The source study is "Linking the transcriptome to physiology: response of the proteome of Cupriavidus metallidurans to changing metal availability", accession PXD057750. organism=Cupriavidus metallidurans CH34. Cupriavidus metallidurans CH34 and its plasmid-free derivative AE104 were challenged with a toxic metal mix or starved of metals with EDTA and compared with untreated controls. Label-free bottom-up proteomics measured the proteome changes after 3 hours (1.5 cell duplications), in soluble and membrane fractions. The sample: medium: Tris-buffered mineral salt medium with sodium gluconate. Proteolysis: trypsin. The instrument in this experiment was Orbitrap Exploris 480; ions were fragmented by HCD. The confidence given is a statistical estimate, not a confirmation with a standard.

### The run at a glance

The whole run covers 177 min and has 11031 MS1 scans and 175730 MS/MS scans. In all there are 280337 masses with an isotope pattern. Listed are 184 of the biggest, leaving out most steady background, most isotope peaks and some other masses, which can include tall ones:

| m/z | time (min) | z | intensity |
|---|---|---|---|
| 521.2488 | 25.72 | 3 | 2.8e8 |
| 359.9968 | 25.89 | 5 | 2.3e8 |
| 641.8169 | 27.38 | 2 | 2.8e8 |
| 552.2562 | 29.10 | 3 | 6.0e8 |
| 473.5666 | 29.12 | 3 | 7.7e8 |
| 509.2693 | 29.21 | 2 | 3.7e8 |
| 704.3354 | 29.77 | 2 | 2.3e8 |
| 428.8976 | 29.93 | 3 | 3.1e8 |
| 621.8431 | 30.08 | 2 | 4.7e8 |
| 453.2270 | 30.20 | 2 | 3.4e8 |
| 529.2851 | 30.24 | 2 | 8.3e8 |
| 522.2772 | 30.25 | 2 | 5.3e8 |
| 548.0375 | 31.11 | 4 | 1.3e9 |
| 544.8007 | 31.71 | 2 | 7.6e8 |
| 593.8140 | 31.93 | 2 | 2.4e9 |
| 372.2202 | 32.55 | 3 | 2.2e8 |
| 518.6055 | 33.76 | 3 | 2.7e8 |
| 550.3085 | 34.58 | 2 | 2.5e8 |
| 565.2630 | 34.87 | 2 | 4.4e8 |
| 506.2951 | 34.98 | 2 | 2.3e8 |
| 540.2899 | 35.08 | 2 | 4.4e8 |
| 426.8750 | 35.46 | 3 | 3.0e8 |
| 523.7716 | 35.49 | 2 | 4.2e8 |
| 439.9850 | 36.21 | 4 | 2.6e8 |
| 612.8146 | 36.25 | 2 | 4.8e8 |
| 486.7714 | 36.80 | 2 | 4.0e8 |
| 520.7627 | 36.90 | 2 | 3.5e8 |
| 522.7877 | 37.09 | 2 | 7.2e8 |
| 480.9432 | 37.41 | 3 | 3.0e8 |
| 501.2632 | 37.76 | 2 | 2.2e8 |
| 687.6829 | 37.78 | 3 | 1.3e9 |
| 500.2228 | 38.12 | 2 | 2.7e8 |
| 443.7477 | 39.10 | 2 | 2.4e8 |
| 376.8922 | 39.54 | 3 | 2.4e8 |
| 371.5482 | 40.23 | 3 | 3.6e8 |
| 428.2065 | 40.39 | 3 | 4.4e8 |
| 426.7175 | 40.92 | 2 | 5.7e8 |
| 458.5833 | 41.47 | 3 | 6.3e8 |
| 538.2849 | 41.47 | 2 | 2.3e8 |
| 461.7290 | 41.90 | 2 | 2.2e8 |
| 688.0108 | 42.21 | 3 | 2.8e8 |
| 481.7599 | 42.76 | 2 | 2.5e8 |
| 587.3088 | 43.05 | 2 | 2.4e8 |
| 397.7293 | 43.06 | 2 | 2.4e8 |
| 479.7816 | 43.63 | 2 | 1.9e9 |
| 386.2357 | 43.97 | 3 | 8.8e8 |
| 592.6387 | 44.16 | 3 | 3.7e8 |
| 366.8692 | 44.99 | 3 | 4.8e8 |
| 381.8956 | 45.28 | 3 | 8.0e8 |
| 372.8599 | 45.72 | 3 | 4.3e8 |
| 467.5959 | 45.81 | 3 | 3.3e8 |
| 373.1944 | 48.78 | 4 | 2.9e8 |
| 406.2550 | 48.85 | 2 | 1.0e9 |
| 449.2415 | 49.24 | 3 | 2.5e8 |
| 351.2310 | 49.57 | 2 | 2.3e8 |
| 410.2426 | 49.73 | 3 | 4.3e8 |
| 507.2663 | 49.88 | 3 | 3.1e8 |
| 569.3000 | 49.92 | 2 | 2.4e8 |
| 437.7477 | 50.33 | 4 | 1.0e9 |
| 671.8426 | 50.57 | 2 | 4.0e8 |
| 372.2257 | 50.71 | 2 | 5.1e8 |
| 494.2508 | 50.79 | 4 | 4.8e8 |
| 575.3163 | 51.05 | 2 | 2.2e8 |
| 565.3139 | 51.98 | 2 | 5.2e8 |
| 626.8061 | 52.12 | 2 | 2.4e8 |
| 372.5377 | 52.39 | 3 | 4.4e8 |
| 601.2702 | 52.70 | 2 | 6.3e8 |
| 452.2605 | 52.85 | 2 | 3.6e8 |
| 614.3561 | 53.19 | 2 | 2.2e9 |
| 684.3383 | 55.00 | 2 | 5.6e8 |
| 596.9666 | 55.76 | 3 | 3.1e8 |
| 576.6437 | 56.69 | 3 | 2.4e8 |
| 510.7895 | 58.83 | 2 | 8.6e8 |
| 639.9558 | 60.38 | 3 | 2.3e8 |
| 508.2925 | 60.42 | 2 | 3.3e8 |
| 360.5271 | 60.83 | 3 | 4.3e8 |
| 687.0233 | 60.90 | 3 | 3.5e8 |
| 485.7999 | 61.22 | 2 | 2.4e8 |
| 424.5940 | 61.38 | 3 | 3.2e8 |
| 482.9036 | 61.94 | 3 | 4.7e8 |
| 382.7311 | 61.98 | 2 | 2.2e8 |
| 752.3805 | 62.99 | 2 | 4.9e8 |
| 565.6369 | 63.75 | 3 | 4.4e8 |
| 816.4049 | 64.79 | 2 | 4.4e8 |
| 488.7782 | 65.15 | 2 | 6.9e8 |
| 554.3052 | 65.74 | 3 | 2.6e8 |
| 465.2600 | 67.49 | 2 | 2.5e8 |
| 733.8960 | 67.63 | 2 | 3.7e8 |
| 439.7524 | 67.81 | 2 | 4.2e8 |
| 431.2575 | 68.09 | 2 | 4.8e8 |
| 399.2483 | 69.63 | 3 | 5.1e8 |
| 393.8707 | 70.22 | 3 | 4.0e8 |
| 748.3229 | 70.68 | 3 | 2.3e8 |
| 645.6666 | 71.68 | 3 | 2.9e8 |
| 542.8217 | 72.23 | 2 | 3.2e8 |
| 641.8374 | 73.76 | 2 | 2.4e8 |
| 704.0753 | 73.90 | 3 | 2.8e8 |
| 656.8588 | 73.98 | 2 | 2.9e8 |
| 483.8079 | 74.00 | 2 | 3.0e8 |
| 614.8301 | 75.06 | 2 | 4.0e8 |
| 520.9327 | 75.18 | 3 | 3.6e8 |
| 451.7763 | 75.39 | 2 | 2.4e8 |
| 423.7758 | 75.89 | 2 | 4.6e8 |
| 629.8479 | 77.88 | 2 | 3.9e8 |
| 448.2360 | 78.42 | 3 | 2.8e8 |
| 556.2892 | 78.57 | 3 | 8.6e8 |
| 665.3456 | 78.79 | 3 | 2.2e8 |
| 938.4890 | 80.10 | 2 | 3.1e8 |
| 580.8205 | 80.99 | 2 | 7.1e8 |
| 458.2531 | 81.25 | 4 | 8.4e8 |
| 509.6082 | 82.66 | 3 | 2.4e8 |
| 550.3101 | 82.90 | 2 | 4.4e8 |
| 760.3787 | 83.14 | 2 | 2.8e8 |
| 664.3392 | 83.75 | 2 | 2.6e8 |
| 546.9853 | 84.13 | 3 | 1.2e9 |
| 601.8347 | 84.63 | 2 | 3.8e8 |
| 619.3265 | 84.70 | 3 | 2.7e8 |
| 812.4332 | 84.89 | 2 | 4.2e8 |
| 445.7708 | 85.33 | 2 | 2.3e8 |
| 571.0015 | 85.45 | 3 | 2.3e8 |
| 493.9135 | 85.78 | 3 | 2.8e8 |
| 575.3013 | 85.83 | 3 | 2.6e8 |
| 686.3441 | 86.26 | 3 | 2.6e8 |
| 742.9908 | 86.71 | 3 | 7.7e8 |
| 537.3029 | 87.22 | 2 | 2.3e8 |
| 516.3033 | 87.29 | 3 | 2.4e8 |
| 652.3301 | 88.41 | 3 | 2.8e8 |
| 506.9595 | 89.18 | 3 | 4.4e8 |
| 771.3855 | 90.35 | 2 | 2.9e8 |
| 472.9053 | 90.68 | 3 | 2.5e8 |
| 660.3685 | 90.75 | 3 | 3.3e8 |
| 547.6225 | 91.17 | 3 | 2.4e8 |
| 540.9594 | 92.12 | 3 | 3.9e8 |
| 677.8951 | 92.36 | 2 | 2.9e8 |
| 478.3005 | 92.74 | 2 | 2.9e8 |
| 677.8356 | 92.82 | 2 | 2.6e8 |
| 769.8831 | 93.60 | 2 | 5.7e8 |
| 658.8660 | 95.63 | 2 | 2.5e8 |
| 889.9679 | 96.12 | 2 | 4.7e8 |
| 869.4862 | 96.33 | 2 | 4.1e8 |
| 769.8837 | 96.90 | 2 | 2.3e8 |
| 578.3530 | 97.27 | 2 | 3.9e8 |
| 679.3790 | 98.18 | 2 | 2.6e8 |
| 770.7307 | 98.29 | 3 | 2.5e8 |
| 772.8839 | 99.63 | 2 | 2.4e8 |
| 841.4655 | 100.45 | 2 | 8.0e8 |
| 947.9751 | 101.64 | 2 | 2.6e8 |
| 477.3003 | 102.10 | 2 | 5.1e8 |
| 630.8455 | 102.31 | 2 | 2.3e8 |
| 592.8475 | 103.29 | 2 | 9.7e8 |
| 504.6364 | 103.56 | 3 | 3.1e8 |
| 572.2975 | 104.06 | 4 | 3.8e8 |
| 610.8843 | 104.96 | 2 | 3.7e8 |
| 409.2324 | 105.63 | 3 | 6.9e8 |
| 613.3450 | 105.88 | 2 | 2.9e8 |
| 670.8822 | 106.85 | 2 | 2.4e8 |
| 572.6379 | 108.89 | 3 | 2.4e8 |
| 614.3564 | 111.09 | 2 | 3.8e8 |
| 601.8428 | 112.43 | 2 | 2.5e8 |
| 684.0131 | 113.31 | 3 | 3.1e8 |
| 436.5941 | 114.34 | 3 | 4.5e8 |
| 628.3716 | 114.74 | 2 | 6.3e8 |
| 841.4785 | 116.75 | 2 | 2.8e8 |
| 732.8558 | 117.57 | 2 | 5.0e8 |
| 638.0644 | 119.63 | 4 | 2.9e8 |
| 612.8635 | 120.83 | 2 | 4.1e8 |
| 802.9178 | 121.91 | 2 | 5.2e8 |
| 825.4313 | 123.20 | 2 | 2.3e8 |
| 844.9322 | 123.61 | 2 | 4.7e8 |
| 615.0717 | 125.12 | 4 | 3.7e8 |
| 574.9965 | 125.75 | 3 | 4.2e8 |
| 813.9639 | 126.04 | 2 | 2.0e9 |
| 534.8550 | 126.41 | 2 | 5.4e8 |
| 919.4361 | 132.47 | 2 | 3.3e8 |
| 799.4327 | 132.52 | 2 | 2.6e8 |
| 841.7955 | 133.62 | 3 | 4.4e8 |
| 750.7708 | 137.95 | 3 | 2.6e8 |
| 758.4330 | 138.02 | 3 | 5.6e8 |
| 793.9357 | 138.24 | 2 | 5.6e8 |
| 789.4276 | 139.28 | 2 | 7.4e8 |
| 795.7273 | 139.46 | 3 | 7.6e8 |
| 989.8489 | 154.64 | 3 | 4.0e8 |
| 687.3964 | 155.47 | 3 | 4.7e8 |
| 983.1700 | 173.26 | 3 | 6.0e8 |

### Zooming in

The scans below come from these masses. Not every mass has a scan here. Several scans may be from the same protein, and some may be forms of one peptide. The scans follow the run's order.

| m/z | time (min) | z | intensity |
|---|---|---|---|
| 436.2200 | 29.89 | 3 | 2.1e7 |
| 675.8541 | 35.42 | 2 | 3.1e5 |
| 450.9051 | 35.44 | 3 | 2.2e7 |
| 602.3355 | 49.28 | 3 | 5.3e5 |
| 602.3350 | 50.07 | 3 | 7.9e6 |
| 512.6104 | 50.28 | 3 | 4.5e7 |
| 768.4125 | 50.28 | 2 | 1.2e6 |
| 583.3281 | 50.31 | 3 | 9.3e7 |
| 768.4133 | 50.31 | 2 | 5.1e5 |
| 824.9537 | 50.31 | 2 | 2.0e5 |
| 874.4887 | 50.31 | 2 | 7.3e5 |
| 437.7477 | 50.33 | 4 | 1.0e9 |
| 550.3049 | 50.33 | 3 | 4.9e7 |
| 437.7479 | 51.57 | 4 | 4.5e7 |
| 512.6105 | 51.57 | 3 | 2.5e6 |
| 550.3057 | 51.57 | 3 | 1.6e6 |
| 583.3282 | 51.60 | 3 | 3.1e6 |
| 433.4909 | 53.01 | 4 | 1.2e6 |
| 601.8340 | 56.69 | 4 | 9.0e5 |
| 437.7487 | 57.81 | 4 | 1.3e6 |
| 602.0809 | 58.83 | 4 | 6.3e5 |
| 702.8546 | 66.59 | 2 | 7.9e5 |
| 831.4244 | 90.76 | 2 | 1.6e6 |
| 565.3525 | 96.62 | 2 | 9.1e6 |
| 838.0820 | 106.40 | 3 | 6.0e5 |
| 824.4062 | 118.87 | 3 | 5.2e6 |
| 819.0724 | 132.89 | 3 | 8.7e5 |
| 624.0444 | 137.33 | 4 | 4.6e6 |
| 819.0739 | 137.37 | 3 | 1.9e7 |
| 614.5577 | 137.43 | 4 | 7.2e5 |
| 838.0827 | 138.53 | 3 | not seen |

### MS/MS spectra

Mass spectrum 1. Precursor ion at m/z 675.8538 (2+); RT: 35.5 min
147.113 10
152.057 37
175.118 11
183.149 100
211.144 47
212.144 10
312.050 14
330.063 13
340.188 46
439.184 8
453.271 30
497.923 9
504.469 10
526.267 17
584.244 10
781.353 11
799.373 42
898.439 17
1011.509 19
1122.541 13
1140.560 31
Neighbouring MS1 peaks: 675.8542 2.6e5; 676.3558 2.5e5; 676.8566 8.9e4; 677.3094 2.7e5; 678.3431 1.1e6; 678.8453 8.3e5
Match: PIELVSADHQNK (prob. 99%)
Source protein: ABC-type transporter, periplasmic component (Rmet_3518, Q1LHI6)
Peak labels: a2 at 183.15; b2 at 211.14; b3 at 340.19; y7 at 799.37; y10 at 1140.56; b4 at 453.27; y9 at 1011.51; y4 at 526.27; y8 at 898.44; y10-H2O at 1122.54; y7-H2O at 781.35; y1 at 147.11

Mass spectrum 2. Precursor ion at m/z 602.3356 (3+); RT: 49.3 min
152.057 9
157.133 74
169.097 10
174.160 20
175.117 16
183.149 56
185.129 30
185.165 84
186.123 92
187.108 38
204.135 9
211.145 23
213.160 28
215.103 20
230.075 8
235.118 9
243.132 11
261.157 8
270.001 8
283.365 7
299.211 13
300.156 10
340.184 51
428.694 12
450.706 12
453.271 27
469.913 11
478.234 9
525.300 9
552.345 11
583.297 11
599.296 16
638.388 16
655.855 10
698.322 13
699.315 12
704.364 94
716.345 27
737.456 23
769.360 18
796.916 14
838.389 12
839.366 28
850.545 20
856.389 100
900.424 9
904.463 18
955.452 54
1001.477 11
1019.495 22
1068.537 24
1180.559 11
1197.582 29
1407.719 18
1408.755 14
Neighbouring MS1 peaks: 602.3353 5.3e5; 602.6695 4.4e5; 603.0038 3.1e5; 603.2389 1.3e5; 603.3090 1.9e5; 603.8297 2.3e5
Match: VLGKPIELVSADHQNK(cam) (prob. 75%)
Source protein: ABC-type transporter, periplasmic component (Rmet_3518, Q1LHI6), if the peptide is right
Peak labels: y7 at 856.39; y12++ at 704.36; y1-H2O at 186.12; a2 at 185.17; PI-CO internal at 183.15; y8 at 955.45; PIE internal at 340.18; y1-NH3 at 187.11; y10 at 1197.58; y7-NH3 at 839.37; b2 at 213.16; PIEL internal at 453.27; y9 at 1068.54; b7 at 737.46; PI internal at 211.15; b8 at 850.55; y6 at 769.36; y12 at 1407.72; y10++ at 599.30; y14++ at 796.92; y5 at 698.32; y7-H2O at 838.39; y7++ at 428.69; y10-NH3 at 1180.56; y4 at 583.30; IE internal at 243.13; y8++ at 478.23; y1 at 204.14

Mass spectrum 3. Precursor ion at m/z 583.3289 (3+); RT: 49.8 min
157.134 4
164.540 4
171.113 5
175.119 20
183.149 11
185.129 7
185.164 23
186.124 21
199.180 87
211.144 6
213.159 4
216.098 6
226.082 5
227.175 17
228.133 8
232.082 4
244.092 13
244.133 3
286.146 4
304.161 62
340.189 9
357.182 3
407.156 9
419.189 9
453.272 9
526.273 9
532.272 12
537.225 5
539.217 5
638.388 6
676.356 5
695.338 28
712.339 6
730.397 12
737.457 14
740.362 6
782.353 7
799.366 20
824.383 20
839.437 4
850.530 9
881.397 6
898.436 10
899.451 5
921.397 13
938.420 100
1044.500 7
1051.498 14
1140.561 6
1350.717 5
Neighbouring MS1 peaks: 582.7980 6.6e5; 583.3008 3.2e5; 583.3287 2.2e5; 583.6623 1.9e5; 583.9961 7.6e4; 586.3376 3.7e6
Relative to scan 1, this peptide measures about 397.27 Da heavier. Shared peaks include scan 1's y4, y7, y8 and y10. Moved by the same mass: that scan's b3 to 737.46 (b7 here), b4 to 850.53 (b8 here).
Match: VLGKPIELVSADHQNK (prob. 99%)
Source protein: ABC-type transporter, periplasmic component (Rmet_3518, Q1LHI6)
Peak labels: a2 at 185.16; y7 at 799.37; b7 at 737.46; y8 at 898.44; y4 at 526.27; b8 at 850.53; y7-NH3 at 782.35; y6 at 712.34; y8-NH3 at 881.40; y10 at 1140.56; y12 at 1350.72; b2 at 213.16; y2-NH3 at 244.13

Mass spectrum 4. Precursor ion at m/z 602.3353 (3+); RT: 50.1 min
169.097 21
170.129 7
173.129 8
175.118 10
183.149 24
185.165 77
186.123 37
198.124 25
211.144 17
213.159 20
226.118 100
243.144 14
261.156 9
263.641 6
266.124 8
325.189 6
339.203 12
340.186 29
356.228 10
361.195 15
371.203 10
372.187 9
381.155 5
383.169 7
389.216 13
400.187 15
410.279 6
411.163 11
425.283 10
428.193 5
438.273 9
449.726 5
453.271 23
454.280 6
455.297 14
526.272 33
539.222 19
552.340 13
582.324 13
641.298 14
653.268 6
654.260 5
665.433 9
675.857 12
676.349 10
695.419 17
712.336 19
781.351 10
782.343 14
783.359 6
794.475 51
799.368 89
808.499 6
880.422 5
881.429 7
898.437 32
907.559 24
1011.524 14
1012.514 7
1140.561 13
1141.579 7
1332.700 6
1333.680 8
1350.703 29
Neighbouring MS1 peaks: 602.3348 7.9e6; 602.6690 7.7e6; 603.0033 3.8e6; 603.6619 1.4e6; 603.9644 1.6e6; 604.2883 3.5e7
Relative to scan 3, the neutral mass is about 57.02 Da heavier. Shared peaks include scan 3's b2, y4, y6, y7, y8, y10 and y12. Shifted by that mass: scan 3's b7 to 794.48, b8 to 907.56.
Match: VLGK(cam)PIELVSADHQNK (prob. 70%)
Source protein: ABC-type transporter, periplasmic component (Rmet_3518, Q1LHI6), if the peptide is right
Peak labels: y7 at 799.37; a2 at 185.17; b7 at 794.48; y4 at 526.27; y8 at 898.44; PIE internal at 340.19; y12 at 1350.70; PI-CO internal at 183.15; b8 at 907.56; PIEL internal at 453.27; b2 at 213.16; y6 at 712.34; PI internal at 211.14; y7++ at 400.19; b4 at 455.30; y7-NH3 at 782.34; y9 at 1011.52; y2-H2O at 243.14; y5 at 641.30; y10 at 1140.56; PIELV internal at 552.34; y3 at 389.22; y12++ at 675.86; SADH internal at 411.16; y7-H2O at 781.35; LGK(cam) internal at 356.23; y3-H2O at 371.20; y3-NH3 at 372.19; y2 at 261.16; b6 at 665.43; b4-NH3 at 438.27; HQ internal at 266.12; y12-NH3 at 1333.68; y12-H2O at 1332.70; b8++ at 454.28; y4++ at 263.64; y8++ at 449.73; y8-H2O at 880.42

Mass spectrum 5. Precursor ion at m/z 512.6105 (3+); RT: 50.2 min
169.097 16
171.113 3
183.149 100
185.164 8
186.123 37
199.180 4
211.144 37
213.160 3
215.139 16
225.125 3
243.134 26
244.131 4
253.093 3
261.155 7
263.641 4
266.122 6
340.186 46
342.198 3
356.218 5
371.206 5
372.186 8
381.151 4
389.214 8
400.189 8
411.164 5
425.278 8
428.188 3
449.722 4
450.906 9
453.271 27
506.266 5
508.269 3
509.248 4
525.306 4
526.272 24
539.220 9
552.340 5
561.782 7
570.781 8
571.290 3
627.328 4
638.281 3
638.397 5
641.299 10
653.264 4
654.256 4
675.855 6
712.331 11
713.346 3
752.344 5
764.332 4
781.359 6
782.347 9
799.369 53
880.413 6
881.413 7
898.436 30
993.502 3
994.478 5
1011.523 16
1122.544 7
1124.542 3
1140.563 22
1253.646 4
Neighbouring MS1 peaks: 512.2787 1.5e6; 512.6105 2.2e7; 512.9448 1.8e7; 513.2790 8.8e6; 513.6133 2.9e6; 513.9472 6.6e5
Relative to scan 1, the neutral mass is about 185.12 Da heavier. Shared peaks include scan 1's y4, y7, y8, y9 and y10. Shifted by that mass: scan 1's b3 to 525.31 (b5 here).
Match: GKPIELVSADHQNK (prob. 99%)
Source protein: ABC-type transporter, periplasmic component (Rmet_3518, Q1LHI6)
Peak labels: PI-CO internal at 183.15; y7 at 799.37; PIE internal at 340.19; PI internal at 211.14; b2 at 186.12; y8 at 898.44; PIEL internal at 453.27; IE internal at 243.13; y4 at 526.27; y10 at 1140.56; y9 at 1011.52; b2-NH3 at 169.10; IE-CO internal at 215.14; y6 at 712.33; y5 at 641.30; y12+++ at 450.91; y7-NH3 at 782.35; y3 at 389.21; y10++ at 570.78; y3-NH3 at 372.19; LV-CO internal at 185.16; y7++ at 400.19; y8-NH3 at 881.41; y2 at 261.16; y10-H2O at 1122.54; y10-H2O++ at 561.78; y7-H2O at 781.36; y12++ at 675.86; HQ internal at 266.12; y9++ at 506.27; SADH internal at 411.16; IEL internal at 356.22; y3-H2O at 371.21; PIELV internal at 552.34; y8++ at 449.72; y2-NH3 at 244.13; y11++ at 627.33; b5 at 525.31; y11 at 1253.65; y4++ at 263.64; DHQ internal at 381.15; y4-NH3 at 509.25; y9-H2O at 993.50; IE-H2O internal at 225.13; LV internal at 213.16; DH internal at 253.09

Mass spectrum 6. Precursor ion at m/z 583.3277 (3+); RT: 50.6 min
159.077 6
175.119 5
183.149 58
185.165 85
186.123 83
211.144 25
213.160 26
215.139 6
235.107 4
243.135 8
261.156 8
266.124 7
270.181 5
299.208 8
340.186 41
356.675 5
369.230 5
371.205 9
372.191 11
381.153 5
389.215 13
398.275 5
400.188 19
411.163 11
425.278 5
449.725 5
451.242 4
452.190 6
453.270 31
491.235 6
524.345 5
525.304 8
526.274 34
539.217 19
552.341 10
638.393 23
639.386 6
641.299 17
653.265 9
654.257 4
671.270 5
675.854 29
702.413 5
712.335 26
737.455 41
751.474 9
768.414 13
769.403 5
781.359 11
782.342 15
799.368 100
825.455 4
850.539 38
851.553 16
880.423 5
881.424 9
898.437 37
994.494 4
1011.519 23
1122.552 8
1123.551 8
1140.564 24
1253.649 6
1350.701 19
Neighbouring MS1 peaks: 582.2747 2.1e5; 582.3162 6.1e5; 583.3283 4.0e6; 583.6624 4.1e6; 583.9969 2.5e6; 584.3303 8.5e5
Same precursor as scan 3. The peaks in common include scan 3's b7, b8, y4, y6, y7, y8, y10 and y12.
Match: VLGKPIELVSADHQNK (prob. 99%)
Source protein: ABC-type transporter, periplasmic component (Rmet_3518, Q1LHI6)
Peak labels: y7 at 799.37; a2 at 185.17; GK internal at 186.12; PI-CO internal at 183.15; b7 at 737.46; PIE internal at 340.19; b8 at 850.54; y8 at 898.44; y4 at 526.27; PIEL internal at 453.27; y12++ at 675.85; y6 at 712.34; b2 at 213.16; PI internal at 211.14; y10 at 1140.56; y9 at 1011.52; y12 at 1350.70; y7++ at 400.19; y5 at 641.30; y7-NH3 at 782.34; y3 at 389.22; y14++ at 768.41; y7-H2O at 781.36; SADH internal at 411.16; y3-NH3 at 372.19; PIELV internal at 552.34; y3-H2O at 371.21; y2 at 261.16; IE internal at 243.14; LGK internal at 299.21; y10-H2O M+1 at 1123.55; y10-H2O at 1122.55; HQ internal at 266.12; y11 at 1253.65; SA internal at 159.08; IE-CO internal at 215.14; ADHQ internal at 452.19; y6++ at 356.68; b3 at 270.18; DHQ internal at 381.15; b7++ at 369.23; y8++ at 449.73; y8-H2O at 880.42; b4 at 398.28; y9-NH3 at 994.49

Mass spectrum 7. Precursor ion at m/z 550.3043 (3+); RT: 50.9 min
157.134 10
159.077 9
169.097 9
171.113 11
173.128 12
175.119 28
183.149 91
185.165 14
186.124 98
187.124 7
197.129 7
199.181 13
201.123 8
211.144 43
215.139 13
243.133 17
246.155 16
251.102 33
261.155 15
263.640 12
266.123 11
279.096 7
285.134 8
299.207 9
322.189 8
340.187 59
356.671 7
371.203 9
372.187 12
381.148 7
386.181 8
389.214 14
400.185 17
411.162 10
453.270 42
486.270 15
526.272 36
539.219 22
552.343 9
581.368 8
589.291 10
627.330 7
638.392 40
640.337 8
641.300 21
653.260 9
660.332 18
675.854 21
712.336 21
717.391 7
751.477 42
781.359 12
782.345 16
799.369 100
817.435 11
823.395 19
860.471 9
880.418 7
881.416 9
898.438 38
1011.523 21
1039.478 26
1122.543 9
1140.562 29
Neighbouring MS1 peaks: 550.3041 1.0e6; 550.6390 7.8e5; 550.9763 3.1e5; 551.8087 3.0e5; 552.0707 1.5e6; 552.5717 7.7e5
Compared with scan 6, this peptide measures about 99.07 Da lighter. The two peak together, so the shorter may have broken off the longer in the ion source. Recurring here: that scan's y6, y6++, y7, y7++, y8, y9, y10 and y12++. Moved by the same mass: scan 6's b3 to 171.11 (b2 here), b4 to 299.21 (b3 here), b7 to 638.39 (b6 here), b8 to 751.48 (b7 here).
Match: LGKPIELVSADHQNK (prob. 99%)
Source protein: ABC-type transporter, periplasmic component (Rmet_3518, Q1LHI6)
Peak labels: y7 at 799.37; GK internal at 186.12; PI-CO internal at 183.15; PIE internal at 340.19; PI internal at 211.14; PIEL internal at 453.27; b7 at 751.48; b6 at 638.39; y8 at 898.44; y4 at 526.27; y10 at 1140.56; y12++ at 675.85; y9 at 1011.52; y6 at 712.34; y5 at 641.30; IE internal at 243.13; y7++ at 400.19; y7-NH3 at 782.35; y2 at 261.16; y3 at 389.21; IE-CO internal at 215.14; y4++ at 263.64; y7-H2O at 781.36; y3-NH3 at 372.19; b2 at 171.11; HQ internal at 266.12; SADH internal at 411.16; y3-H2O at 371.20; b3 at 299.21; PIELV internal at 552.34; y8-NH3 at 881.42; y10-H2O at 1122.54; SA internal at 159.08; y6++ at 356.67; y11++ at 627.33; y8-H2O at 880.42

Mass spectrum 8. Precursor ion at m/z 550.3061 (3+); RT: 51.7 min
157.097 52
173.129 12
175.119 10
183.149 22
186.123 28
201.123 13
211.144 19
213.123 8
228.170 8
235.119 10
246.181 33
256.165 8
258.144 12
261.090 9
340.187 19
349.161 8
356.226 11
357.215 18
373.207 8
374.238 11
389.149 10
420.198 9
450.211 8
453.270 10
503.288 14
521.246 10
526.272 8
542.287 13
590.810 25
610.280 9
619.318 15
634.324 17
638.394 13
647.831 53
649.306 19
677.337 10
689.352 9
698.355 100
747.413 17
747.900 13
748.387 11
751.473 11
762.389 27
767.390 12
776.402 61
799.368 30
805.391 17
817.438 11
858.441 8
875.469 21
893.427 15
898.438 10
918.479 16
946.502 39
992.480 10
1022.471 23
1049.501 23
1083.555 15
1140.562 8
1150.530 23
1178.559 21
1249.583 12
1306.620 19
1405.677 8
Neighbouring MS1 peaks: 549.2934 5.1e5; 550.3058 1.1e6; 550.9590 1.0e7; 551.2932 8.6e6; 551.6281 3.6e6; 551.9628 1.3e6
The same precursor as scan 7. Recurring here: that scan's b6, b7, y4, y7, y8 and y10.
Match: LGKPIELVSADHQNK (prob. 75%)
Source protein: ABC-type transporter, periplasmic component (Rmet_3518, Q1LHI6), if the peptide is right
Peak labels: y7 at 799.37; b6 at 638.39; b7 at 751.47; y8 at 898.44; y10 at 1140.56; y4 at 526.27

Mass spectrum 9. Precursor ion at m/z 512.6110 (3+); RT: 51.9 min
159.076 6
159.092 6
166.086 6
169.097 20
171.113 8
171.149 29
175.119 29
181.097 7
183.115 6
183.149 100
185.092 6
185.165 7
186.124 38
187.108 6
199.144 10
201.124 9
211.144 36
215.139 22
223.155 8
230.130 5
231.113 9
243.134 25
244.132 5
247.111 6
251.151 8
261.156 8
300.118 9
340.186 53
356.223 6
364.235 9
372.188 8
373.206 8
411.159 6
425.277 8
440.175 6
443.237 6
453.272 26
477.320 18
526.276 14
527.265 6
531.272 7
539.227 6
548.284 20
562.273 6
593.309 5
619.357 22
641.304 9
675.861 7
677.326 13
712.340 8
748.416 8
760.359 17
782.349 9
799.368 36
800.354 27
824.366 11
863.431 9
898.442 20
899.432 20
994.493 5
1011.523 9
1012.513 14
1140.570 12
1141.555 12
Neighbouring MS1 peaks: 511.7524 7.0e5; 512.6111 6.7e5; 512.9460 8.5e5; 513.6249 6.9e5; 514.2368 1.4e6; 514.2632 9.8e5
The same precursor as scan 5, but 2 min later. The peaks in common include scan 5's y4, y5, y6, y7, y8, y9, y10 and y12++.
Match: GKPIELVSADHQNK (prob. 99%)
Source protein: ABC-type transporter, periplasmic component (Rmet_3518, Q1LHI6)
Peak labels: PIE internal at 340.19; b2 at 186.12; y7 at 799.37; PIEL internal at 453.27; y8 at 898.44; b2-NH3 at 169.10; y4 at 526.28; y10 at 1140.57; y5 at 641.30; y7-NH3 at 782.35; y9 at 1011.52; y3-NH3 at 372.19; y6 at 712.34; y2 at 261.16; y12++ at 675.86; IEL internal at 356.22; y10-NH3++ at 562.27; y2-NH3 at 244.13; y9-NH3 at 994.49

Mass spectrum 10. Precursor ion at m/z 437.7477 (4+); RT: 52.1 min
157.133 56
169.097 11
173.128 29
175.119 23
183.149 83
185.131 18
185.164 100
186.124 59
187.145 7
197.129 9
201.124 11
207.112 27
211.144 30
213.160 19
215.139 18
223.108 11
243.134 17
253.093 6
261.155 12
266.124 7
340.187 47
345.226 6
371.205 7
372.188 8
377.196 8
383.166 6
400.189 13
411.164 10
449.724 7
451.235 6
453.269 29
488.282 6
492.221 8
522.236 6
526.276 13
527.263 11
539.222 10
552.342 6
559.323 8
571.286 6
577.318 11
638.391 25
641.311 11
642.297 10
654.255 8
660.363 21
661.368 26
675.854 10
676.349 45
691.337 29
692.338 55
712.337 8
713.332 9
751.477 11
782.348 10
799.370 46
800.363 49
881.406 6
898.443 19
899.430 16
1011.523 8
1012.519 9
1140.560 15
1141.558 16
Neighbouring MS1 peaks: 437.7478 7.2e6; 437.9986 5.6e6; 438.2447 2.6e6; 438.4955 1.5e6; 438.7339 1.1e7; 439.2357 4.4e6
Same neutral mass as scan 6, at another charge, but 2 min later. The peaks in common include scan 6's y6, y7, y7++, y8, y8++, y9, y10 and y12++.
Match: VLGKPIELVSADHQNK (prob. 99%)
Source protein: ABC-type transporter, periplasmic component (Rmet_3518, Q1LHI6)
Peak labels: a2 at 185.16; PIE internal at 340.19; y7 at 799.37; PIEL internal at 453.27; b2 at 213.16; y8 at 898.44; y10 M+1 at 1141.56; y10 at 1140.56; y4 at 526.28; y7++ at 400.19; y2 at 261.16; y7-NH3 at 782.35; y12++ at 675.85; SADH internal at 411.16; y9 M+1 at 1012.52; y3-NH3 at 372.19; y9 at 1011.52; y6 at 712.34; y8++ at 449.72; y3-H2O at 371.21; y8-NH3 at 881.41; PIELV internal at 552.34

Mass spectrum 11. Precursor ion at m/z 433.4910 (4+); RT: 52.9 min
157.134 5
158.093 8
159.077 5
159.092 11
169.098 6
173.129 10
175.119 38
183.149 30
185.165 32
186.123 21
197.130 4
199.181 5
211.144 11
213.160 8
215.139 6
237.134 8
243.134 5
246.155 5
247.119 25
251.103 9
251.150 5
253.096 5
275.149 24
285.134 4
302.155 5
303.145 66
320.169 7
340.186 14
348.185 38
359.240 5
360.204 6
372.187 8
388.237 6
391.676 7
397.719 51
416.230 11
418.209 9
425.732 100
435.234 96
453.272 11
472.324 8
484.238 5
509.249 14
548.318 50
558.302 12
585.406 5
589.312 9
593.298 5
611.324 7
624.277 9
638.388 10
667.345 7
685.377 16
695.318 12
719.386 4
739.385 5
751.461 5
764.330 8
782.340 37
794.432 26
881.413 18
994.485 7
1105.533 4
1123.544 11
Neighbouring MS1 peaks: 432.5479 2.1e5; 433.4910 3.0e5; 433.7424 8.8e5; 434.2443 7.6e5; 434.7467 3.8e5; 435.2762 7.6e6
Compared with scan 6, the neutral mass is about 17.03 Da lighter. The peaks in common include scan 6's b2. Moved by the same mass: that scan's y3 to 372.19, y4 to 509.25, y5 to 624.28, y6 to 695.32, y7 to 782.34.
Match: VLGKPIELVSADHQN(-nh3)K (prob. 60%) or VLGKPIELVSADHQ(-nh3)NK (prob. 15%)
Source protein: ABC-type transporter, periplasmic component (Rmet_3518, Q1LHI6), if the peptide is right
Peak labels for the first candidate: y7 at 782.34; a2 at 185.17; y8 at 881.41; y4 at 509.25; y6 at 695.32; y10 at 1123.54; y5 at 624.28; y3 at 372.19; b2 at 213.16; y7-H2O at 764.33; y9 at 994.49; y7++ at 391.68; y12++ at 667.35; y10-H2O at 1105.53

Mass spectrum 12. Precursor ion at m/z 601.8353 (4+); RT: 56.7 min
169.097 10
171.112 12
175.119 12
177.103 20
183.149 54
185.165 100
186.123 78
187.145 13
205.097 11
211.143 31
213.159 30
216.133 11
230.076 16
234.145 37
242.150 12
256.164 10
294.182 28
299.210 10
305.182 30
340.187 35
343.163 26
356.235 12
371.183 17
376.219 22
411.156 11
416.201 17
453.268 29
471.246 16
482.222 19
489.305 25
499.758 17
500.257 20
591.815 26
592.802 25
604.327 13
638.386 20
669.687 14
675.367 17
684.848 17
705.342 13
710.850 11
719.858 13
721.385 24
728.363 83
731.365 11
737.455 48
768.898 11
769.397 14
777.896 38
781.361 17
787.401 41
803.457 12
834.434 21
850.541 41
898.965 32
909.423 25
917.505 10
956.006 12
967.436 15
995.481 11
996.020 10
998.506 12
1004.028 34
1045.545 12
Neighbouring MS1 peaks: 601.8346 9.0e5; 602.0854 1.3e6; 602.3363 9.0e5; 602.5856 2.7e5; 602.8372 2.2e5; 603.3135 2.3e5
Against scan 3, this peptide measures about 656.35 Da heavier. Shared peaks include scan 3's b2, b7 and b8.
Match: VLGKPIELVSADHQNKADIAASK (prob. 99%)
Source protein: ABC-type transporter, periplasmic component (Rmet_3518, Q1LHI6)
Peak labels: a2 at 185.17; y14++ at 728.36; GK internal at 186.12; PI-CO internal at 183.15; b7 at 737.46; b8 at 850.54; y15++ at 777.90; y2 at 234.15; PIE internal at 340.19; y19++ at 1004.03; y17++ at 898.97; PI internal at 211.14; b2 at 213.16; y3 at 305.18; PIEL internal at 453.27; y11++ at 591.82; y5 at 489.31; y4 at 376.22; y16++ at 834.43; y13++ at 684.85; y7 at 675.37; y19+++ at 669.69; y15-H2O++ M+1 at 769.40; y6 at 604.33; y8 at 803.46; LG internal at 171.11; y2-H2O at 216.13; y15-H2O++ at 768.90; LGK internal at 299.21; IAA internal at 256.16; y9 at 917.51

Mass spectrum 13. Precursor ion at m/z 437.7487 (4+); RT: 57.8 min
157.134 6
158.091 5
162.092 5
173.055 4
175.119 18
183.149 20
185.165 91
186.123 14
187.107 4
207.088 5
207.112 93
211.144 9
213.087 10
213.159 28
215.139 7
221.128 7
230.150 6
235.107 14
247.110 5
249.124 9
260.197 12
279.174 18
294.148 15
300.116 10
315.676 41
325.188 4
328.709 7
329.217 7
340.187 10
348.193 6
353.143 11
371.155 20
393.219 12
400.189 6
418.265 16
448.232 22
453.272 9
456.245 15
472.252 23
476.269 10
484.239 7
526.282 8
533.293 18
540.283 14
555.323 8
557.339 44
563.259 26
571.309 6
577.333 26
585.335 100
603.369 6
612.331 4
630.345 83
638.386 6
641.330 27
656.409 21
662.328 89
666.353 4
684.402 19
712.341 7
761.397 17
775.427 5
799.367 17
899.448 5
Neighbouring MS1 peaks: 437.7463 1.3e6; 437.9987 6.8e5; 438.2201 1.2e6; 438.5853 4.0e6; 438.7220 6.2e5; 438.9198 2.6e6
The same neutral mass as scan 3, in a different charge state, but 8 min later. The peaks in common include scan 3's b2, y4, y6 and y7.
Match: VLGKPIELVSADHQNK (prob. 90%)
Source protein: ABC-type transporter, periplasmic component (Rmet_3518, Q1LHI6)
Peak labels: a2 at 185.17; b2 at 213.16; y7 at 799.37; y4 at 526.28; y6 at 712.34; y7++ at 400.19

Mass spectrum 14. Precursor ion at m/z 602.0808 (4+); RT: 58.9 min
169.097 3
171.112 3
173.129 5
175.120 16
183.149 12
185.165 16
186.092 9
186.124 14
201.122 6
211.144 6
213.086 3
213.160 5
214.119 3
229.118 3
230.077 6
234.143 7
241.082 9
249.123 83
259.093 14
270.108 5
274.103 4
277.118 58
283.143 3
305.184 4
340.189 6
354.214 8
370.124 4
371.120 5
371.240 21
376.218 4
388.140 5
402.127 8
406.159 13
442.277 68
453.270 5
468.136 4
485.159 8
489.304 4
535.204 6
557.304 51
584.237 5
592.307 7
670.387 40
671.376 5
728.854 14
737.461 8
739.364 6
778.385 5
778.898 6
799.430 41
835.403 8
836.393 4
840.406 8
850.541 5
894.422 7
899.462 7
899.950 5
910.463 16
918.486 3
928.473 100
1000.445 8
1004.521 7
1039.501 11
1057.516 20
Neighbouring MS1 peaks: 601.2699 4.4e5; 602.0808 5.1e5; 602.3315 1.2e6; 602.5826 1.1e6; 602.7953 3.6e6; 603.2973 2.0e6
Compared with scan 12, the neutral mass is about 0.98 Da heavier. Recurring here: scan 12's b2, b7, b8, y2, y3, y4 and y5. Shifted by that mass, divided by the ion's charge: scan 12's y9 to 918.49, y11++ to 592.31, y14++ to 728.85, y15++ to 778.39, y17++ to 899.46.
Match: VLGKPIELVSADHQN(deam)KADIAASK (prob. 80%)
Source protein: ABC-type transporter, periplasmic component (Rmet_3518, Q1LHI6), if the peptide is right
Peak labels: a2 at 185.17; y14++ at 728.85; b7 at 737.46; y17++ at 899.46; y2 at 234.14; y19++ at 1004.52; y11++ at 592.31; b2 at 213.16; y15++ at 778.39; b8 at 850.54; b13-H2O++ at 671.38; y5 at 489.30; y4 at 376.22; y3 at 305.18; y9 at 918.49

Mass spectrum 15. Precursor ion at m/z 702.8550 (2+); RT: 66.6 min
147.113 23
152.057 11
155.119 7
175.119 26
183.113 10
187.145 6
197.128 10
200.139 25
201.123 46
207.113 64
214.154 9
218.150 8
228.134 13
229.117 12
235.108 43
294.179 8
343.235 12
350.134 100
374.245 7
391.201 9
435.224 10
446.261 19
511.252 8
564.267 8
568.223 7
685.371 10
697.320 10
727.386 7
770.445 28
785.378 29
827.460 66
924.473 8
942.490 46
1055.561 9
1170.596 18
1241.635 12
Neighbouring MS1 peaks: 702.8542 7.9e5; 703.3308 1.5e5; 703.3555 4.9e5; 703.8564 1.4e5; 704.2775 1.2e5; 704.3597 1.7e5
Match: YADIDGPGGLEAVK (prob. 98%)
Source protein: ABC-type transporter, periplasmic component (Rmet_3518, Q1LHI6)
Peak labels: b3 at 350.13; y9 at 827.46; a2 at 207.11; y10 at 942.49; DI-CO internal at 201.12; b2 at 235.11; y8 at 770.45; y1 at 147.11; y4 at 446.26; y12 at 1170.60; GGL internal at 228.13; DI internal at 229.12; y13 at 1241.64; y11 at 1055.56; y10-H2O at 924.47

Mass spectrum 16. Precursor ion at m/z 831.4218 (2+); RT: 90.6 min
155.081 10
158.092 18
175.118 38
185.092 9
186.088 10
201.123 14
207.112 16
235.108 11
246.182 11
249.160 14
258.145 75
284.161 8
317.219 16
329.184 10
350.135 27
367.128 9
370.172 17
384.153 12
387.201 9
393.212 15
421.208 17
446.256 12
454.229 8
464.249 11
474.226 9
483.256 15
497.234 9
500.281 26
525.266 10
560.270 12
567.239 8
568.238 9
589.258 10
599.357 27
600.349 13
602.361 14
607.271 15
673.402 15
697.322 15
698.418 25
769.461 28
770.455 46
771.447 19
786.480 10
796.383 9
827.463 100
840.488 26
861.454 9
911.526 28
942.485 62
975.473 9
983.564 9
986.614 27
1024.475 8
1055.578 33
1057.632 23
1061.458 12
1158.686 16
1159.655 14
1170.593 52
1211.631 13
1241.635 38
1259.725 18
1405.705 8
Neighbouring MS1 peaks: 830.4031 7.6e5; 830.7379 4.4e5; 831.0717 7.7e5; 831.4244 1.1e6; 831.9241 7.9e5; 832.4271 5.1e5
Relative to scan 15, this peptide measures about 257.13 Da heavier. The peaks in common include scan 15's y4, y8, y9, y10, y11, y12 and y13. Shifted by that mass: scan 15's b3 to 607.27 (b6 here).
Match: SGLYADIDGPGGLEAVK (prob. 99%)
Source protein: ABC-type transporter, periplasmic component (Rmet_3518, Q1LHI6)
Peak labels: y9 at 827.46; b3 at 258.15; y10 at 942.49; y12 at 1170.59; y8 at 770.46; y13 at 1241.64; y11 at 1055.58; YAD internal at 350.14; b4 at 421.21; y3 at 317.22; b6 at 607.27; a4 at 393.21; y4 at 446.26; y2 at 246.18; b6-H2O at 589.26; PGGLEA internal at 525.27; b5-H2O at 474.23; PGGLE internal at 454.23

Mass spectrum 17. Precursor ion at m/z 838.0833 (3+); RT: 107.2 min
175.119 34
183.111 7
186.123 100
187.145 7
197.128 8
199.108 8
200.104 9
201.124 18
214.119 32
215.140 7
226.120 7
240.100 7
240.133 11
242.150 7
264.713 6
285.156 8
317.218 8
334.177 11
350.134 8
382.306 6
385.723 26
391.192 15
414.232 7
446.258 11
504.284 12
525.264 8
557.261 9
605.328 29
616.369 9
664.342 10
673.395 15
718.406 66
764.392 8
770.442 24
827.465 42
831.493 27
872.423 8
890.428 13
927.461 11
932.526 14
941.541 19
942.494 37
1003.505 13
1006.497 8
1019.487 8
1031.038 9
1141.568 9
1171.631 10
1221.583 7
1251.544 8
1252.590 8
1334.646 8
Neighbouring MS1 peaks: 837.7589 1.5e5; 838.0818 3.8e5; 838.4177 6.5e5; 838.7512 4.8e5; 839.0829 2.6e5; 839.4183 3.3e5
Match: (cam)-IGYITDMSGLYADIDGPGGLEAVK (prob. 35%)
Source protein: ABC-type transporter, periplasmic component (Rmet_3518, Q1LHI6), if the peptide is right
Peak labels: y9 at 827.47; y10 at 942.49; b5 at 605.33; y8++ at 385.72; y8 at 770.44; y7 at 673.40; b3 at 391.19; b4 at 504.28; GYI internal at 334.18; y4 at 446.26; y6 at 616.37; YAD internal at 350.13; PGGLEA internal at 525.26; y3 at 317.22; y9++ at 414.23

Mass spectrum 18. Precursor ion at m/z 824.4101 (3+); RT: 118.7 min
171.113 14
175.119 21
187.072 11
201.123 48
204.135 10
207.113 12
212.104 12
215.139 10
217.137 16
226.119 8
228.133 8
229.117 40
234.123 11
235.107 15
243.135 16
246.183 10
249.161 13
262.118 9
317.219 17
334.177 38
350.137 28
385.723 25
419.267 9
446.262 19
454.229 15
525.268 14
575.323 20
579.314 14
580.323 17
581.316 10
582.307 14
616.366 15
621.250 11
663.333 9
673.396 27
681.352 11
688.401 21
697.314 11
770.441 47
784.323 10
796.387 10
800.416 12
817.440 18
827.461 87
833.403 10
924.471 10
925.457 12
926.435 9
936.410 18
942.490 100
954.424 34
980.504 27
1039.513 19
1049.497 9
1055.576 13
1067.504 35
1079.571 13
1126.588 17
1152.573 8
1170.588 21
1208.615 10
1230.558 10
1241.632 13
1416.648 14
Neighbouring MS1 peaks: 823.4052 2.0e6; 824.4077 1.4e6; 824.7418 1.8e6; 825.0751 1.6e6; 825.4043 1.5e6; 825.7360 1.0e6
Compared with scan 16, this peptide measures about 809.38 Da heavier. Recurring here: that scan's y3, y4, y8, y9, y10, y11, y12 and y13. Moved by the same mass: scan 16's b3 to 1067.50 (b10 here), b6 to 1416.65 (b13 here).
Match: IGYITDM(ox)SGLYADIDGPGGLEAVK (prob. 90%)
Source protein: ABC-type transporter, periplasmic component (Rmet_3518, Q1LHI6)
Peak labels: y10 at 942.49; y9 at 827.46; DI-CO internal at 201.12; y8 at 770.44; DI internal at 229.12; b3 at 334.18; b10 at 1067.50; b9 at 954.42; YAD internal at 350.14; y7 at 673.40; y8++ at 385.72; y12 at 1170.59; a10 at 1039.51; y4 at 446.26; b9-H2O at 936.41; y3 at 317.22; LE internal at 243.14; YA internal at 235.11; PGGLE internal at 454.23; y6 at 616.37; b2 at 171.11; PGGLEA internal at 525.27; b13 at 1416.65; y13 at 1241.63; y11 at 1055.58; GPG internal at 212.10; y10-NH3 at 925.46; YA-CO internal at 207.11; AD internal at 187.07; b8-CH4SO at 833.40; y10-H2O at 924.47; IT internal at 215.14; b11 at 1230.56; y2 at 246.18; b10-H2O at 1049.50; a9 at 926.44; b6 at 663.33; y12-H2O at 1152.57; GGL internal at 228.13

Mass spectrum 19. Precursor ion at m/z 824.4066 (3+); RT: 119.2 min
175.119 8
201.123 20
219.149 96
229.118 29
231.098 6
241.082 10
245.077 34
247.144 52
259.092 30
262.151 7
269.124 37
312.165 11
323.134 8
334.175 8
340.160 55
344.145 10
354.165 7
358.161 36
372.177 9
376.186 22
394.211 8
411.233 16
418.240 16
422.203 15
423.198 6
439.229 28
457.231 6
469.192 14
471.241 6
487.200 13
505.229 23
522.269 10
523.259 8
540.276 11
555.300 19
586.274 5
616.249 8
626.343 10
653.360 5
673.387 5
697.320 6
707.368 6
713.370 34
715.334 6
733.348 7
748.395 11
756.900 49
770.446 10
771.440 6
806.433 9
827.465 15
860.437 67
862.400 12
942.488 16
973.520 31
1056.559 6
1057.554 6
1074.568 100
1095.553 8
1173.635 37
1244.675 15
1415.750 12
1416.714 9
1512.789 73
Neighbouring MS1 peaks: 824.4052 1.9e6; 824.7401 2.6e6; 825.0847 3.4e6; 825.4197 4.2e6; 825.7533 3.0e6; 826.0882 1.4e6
Same precursor as scan 18. Recurring here: that scan's b3, y7, y8, y9 and y10.
Match: IGYITDM(ox)SGLYADIDGPGGLEAVK (prob. 60%)
Source protein: ABC-type transporter, periplasmic component (Rmet_3518, Q1LHI6), if the peptide is right
Peak labels: y10 at 942.49; y9 at 827.47; y8 at 770.45; b3 at 334.18; y7 at 673.39

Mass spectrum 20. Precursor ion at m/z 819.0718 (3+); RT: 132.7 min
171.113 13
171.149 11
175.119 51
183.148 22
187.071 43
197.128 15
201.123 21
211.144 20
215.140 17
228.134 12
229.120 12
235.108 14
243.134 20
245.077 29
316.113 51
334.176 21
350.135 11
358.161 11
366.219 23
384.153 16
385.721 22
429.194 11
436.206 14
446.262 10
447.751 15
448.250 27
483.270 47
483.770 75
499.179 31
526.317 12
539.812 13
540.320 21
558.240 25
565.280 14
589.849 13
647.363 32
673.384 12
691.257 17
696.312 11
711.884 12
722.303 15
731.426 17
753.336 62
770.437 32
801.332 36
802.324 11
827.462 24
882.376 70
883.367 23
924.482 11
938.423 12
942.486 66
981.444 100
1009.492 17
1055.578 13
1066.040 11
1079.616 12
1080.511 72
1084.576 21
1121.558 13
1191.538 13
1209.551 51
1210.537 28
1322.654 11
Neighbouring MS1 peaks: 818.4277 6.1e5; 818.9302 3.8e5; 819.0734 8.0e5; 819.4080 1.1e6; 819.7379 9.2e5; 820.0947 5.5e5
Compared with scan 18, this peptide measures about 16.01 Da lighter. Recurring here: scan 18's b3, y4, y7, y8, y8++, y9, y10 and y11. Moved by the same mass: that scan's b9 to 938.42.
Match: IGYITDMSGLYADIDGPGGLEAVK (prob. 90%)
Source protein: ABC-type transporter, periplasmic component (Rmet_3518, Q1LHI6)
Peak labels: y10 at 942.49; y8 at 770.44; y9 at 827.46; y8++ at 385.72; b3 at 334.18; b2 at 171.11; y11 at 1055.58; b9 at 938.42; y7 at 673.38; y10-H2O at 924.48; y4 at 446.26

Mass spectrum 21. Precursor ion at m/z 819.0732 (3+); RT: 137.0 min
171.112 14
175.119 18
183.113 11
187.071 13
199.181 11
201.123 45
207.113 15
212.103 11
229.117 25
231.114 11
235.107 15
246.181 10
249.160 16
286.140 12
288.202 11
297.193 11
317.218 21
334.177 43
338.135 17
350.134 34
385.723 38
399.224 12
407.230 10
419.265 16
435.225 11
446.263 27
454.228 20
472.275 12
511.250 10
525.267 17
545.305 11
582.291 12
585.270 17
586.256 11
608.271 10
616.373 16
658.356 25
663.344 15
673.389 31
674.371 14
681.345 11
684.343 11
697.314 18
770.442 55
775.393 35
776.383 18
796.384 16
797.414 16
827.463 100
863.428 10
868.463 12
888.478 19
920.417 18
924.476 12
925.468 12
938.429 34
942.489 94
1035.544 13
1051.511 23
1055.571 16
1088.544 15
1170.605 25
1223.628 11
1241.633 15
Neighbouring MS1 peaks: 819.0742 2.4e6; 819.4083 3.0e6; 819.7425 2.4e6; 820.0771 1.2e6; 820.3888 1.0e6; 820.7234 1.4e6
Same precursor as scan 20, but 4 min later. Shared peaks include scan 20's b9, y4, y7, y8, y8++, y9, y10 and y11.
Match: IGYITDMSGLYADIDGPGGLEAVK (prob. 99%)
Source protein: ABC-type transporter, periplasmic component (Rmet_3518, Q1LHI6)
Peak labels: y9 at 827.46; y10 at 942.49; y8 at 770.44; DI-CO internal at 201.12; b3 at 334.18; y8++ at 385.72; YAD internal at 350.13; b9 at 938.43; y7 at 673.39; y4 at 446.26; DI internal at 229.12; y12 at 1170.61; b10 at 1051.51; y3 at 317.22; PGGLE internal at 454.23; b9-H2O at 920.42; PGGLEA internal at 525.27; y6 at 616.37; y11 at 1055.57; YA-CO internal at 207.11; YA internal at 235.11; y13 at 1241.63; b6 at 663.34; b2 at 171.11; AD internal at 187.07; IDG internal at 286.14; y10-NH3 at 925.47; y10-H2O at 924.48; GYIT internal at 435.23; GPG internal at 212.10; y13-H2O at 1223.63; y2 at 246.18

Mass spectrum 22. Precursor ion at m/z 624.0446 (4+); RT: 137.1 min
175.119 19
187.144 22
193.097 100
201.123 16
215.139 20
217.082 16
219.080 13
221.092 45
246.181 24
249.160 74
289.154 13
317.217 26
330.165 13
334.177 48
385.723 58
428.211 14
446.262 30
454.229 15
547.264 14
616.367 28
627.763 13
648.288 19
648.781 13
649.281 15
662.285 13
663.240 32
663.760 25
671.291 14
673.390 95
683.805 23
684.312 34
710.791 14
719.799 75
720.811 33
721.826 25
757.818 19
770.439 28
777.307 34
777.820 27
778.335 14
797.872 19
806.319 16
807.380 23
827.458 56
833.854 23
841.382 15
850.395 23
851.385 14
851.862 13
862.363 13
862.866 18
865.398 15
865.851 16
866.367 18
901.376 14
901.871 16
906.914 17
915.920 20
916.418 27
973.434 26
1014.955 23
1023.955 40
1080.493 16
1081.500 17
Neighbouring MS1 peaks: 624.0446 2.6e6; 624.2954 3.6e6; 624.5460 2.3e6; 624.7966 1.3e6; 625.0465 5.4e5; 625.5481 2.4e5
Compared with scan 21, the neutral mass is about 37.95 Da heavier. Recurring here: that scan's y2, y3, y4, y6, y7, y8, y8++ and y9.
Match: IGYITDMSGLYADIDGPGGLEAVK + a calcium ion in place of two protons (+37.947 Da) (site open) (prob. 90%)
Source protein: ABC-type transporter, periplasmic component (Rmet_3518, Q1LHI6)
Peak labels: y7 at 673.39; y8++ at 385.72; y9 at 827.46; b3 at 334.18; y20++ at 1023.96; y4 at 446.26; y6 at 616.37; y8 at 770.44; y18++ M+1 at 916.42; y19++ at 973.43; y3 at 317.22; y14++ at 721.83; y2 at 246.18; y20-H2O++ at 1014.96; y17++ at 850.40; y18++ at 915.92; y16-H2O++ at 797.87; y18-H2O++ at 906.91; y21++ at 1080.49; y17-H2O++ at 841.38; PGGLE internal at 454.23; ITD internal at 330.17

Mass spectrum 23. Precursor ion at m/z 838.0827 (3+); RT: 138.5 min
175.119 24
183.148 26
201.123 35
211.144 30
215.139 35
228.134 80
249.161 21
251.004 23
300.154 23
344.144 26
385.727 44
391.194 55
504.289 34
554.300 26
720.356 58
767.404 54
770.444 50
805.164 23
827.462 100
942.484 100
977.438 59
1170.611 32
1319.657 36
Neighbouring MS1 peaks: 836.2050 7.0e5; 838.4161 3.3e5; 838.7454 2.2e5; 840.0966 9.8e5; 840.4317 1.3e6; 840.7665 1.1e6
Match: (cam)-IGYITDMSGLYADIDGPGGLEAVK (prob. 40%)
Source protein: ABC-type transporter, periplasmic component (Rmet_3518, Q1LHI6), if the peptide is right
Peak labels: y9 at 827.46; y10 at 942.48; b2 at 228.13; b9-H2O at 977.44; b6 at 720.36; b3 at 391.19; y8 at 770.44; y8++ at 385.73; IT internal at 215.14; b4 at 504.29; y12 at 1170.61; DID internal at 344.14; ADI internal at 300.15

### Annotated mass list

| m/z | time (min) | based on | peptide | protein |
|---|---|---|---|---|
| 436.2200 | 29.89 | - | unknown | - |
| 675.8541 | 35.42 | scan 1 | PIELVSADHQNK | ABC-type transporter, periplasmic component (Q1LHI6) |
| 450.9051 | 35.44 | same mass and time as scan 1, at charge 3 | PIELVSADHQNK | ABC-type transporter, periplasmic component (Q1LHI6) |
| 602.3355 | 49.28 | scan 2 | VLGKPIELVSADHQNK(cam) (uncertain) | ABC-type transporter, periplasmic component (Q1LHI6), if the peptide is right |
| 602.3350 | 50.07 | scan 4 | VLGK(cam)PIELVSADHQNK (uncertain) | ABC-type transporter, periplasmic component (Q1LHI6), if the peptide is right |
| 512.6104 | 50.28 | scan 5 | GKPIELVSADHQNK | ABC-type transporter, periplasmic component (Q1LHI6) |
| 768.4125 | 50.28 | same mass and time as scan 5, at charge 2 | GKPIELVSADHQNK | ABC-type transporter, periplasmic component (Q1LHI6) |
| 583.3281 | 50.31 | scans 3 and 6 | VLGKPIELVSADHQNK | ABC-type transporter, periplasmic component (Q1LHI6) |
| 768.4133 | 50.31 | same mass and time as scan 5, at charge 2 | GKPIELVSADHQNK | ABC-type transporter, periplasmic component (Q1LHI6) |
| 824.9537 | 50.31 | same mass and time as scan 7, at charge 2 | LGKPIELVSADHQNK | ABC-type transporter, periplasmic component (Q1LHI6) |
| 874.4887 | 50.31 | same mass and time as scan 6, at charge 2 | VLGKPIELVSADHQNK | ABC-type transporter, periplasmic component (Q1LHI6) |
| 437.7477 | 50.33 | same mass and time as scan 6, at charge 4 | VLGKPIELVSADHQNK | ABC-type transporter, periplasmic component (Q1LHI6) |
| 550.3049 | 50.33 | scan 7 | LGKPIELVSADHQNK | ABC-type transporter, periplasmic component (Q1LHI6) |
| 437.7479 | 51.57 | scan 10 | VLGKPIELVSADHQNK | ABC-type transporter, periplasmic component (Q1LHI6) |
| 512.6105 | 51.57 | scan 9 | GKPIELVSADHQNK | ABC-type transporter, periplasmic component (Q1LHI6) |
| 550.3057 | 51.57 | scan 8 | LGKPIELVSADHQNK (uncertain) | ABC-type transporter, periplasmic component (Q1LHI6), if the peptide is right |
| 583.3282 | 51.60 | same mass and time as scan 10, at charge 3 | VLGKPIELVSADHQNK | ABC-type transporter, periplasmic component (Q1LHI6) |
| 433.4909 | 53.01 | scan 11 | VLGKPIELVSADHQN(-nh3)K (uncertain) | ABC-type transporter, periplasmic component (Q1LHI6), if the peptide is right |
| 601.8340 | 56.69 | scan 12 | VLGKPIELVSADHQNKADIAASK | ABC-type transporter, periplasmic component (Q1LHI6) |
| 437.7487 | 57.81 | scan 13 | VLGKPIELVSADHQNK | ABC-type transporter, periplasmic component (Q1LHI6) |
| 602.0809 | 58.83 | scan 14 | VLGKPIELVSADHQN(deam)KADIAASK (uncertain) | ABC-type transporter, periplasmic component (Q1LHI6), if the peptide is right |
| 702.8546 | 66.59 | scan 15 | YADIDGPGGLEAVK | ABC-type transporter, periplasmic component (Q1LHI6) |
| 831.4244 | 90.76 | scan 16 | SGLYADIDGPGGLEAVK | ABC-type transporter, periplasmic component (Q1LHI6) |
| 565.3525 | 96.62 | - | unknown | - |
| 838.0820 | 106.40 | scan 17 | (cam)-IGYITDMSGLYADIDGPGGLEAVK (only a guess) | ABC-type transporter, periplasmic component (Q1LHI6), if the peptide is right |
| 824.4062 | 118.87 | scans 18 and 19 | IGYITDM(ox)SGLYADIDGPGGLEAVK | ABC-type transporter, periplasmic component (Q1LHI6) |
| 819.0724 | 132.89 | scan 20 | IGYITDMSGLYADIDGPGGLEAVK | ABC-type transporter, periplasmic component (Q1LHI6) |
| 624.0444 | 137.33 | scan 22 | IGYITDMSGLYADIDGPGGLEAVK with a calcium ion in place of two protons (+37.947 Da); the site is not settled | ABC-type transporter, periplasmic component (Q1LHI6) |
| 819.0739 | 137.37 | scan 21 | IGYITDMSGLYADIDGPGGLEAVK | ABC-type transporter, periplasmic component (Q1LHI6) |
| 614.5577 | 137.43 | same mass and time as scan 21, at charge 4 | IGYITDMSGLYADIDGPGGLEAVK | ABC-type transporter, periplasmic component (Q1LHI6) |
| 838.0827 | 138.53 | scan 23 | (cam)-IGYITDMSGLYADIDGPGGLEAVK (only a guess) | ABC-type transporter, periplasmic component (Q1LHI6), if the peptide is right |

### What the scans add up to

- Scans 1, 3, 5, 6, 7, 9, 10, 12, 13, 15, 16, 18, 20, 21 and 22: 8 peptides of ABC-type transporter, periplasmic component (Rmet_3518, Q1LHI6). These scans cover residues 33-56 and 66-88 of its 402 residues. Scans 2, 4, 8, 11, 14, 17, 19 and 23 may belong here too.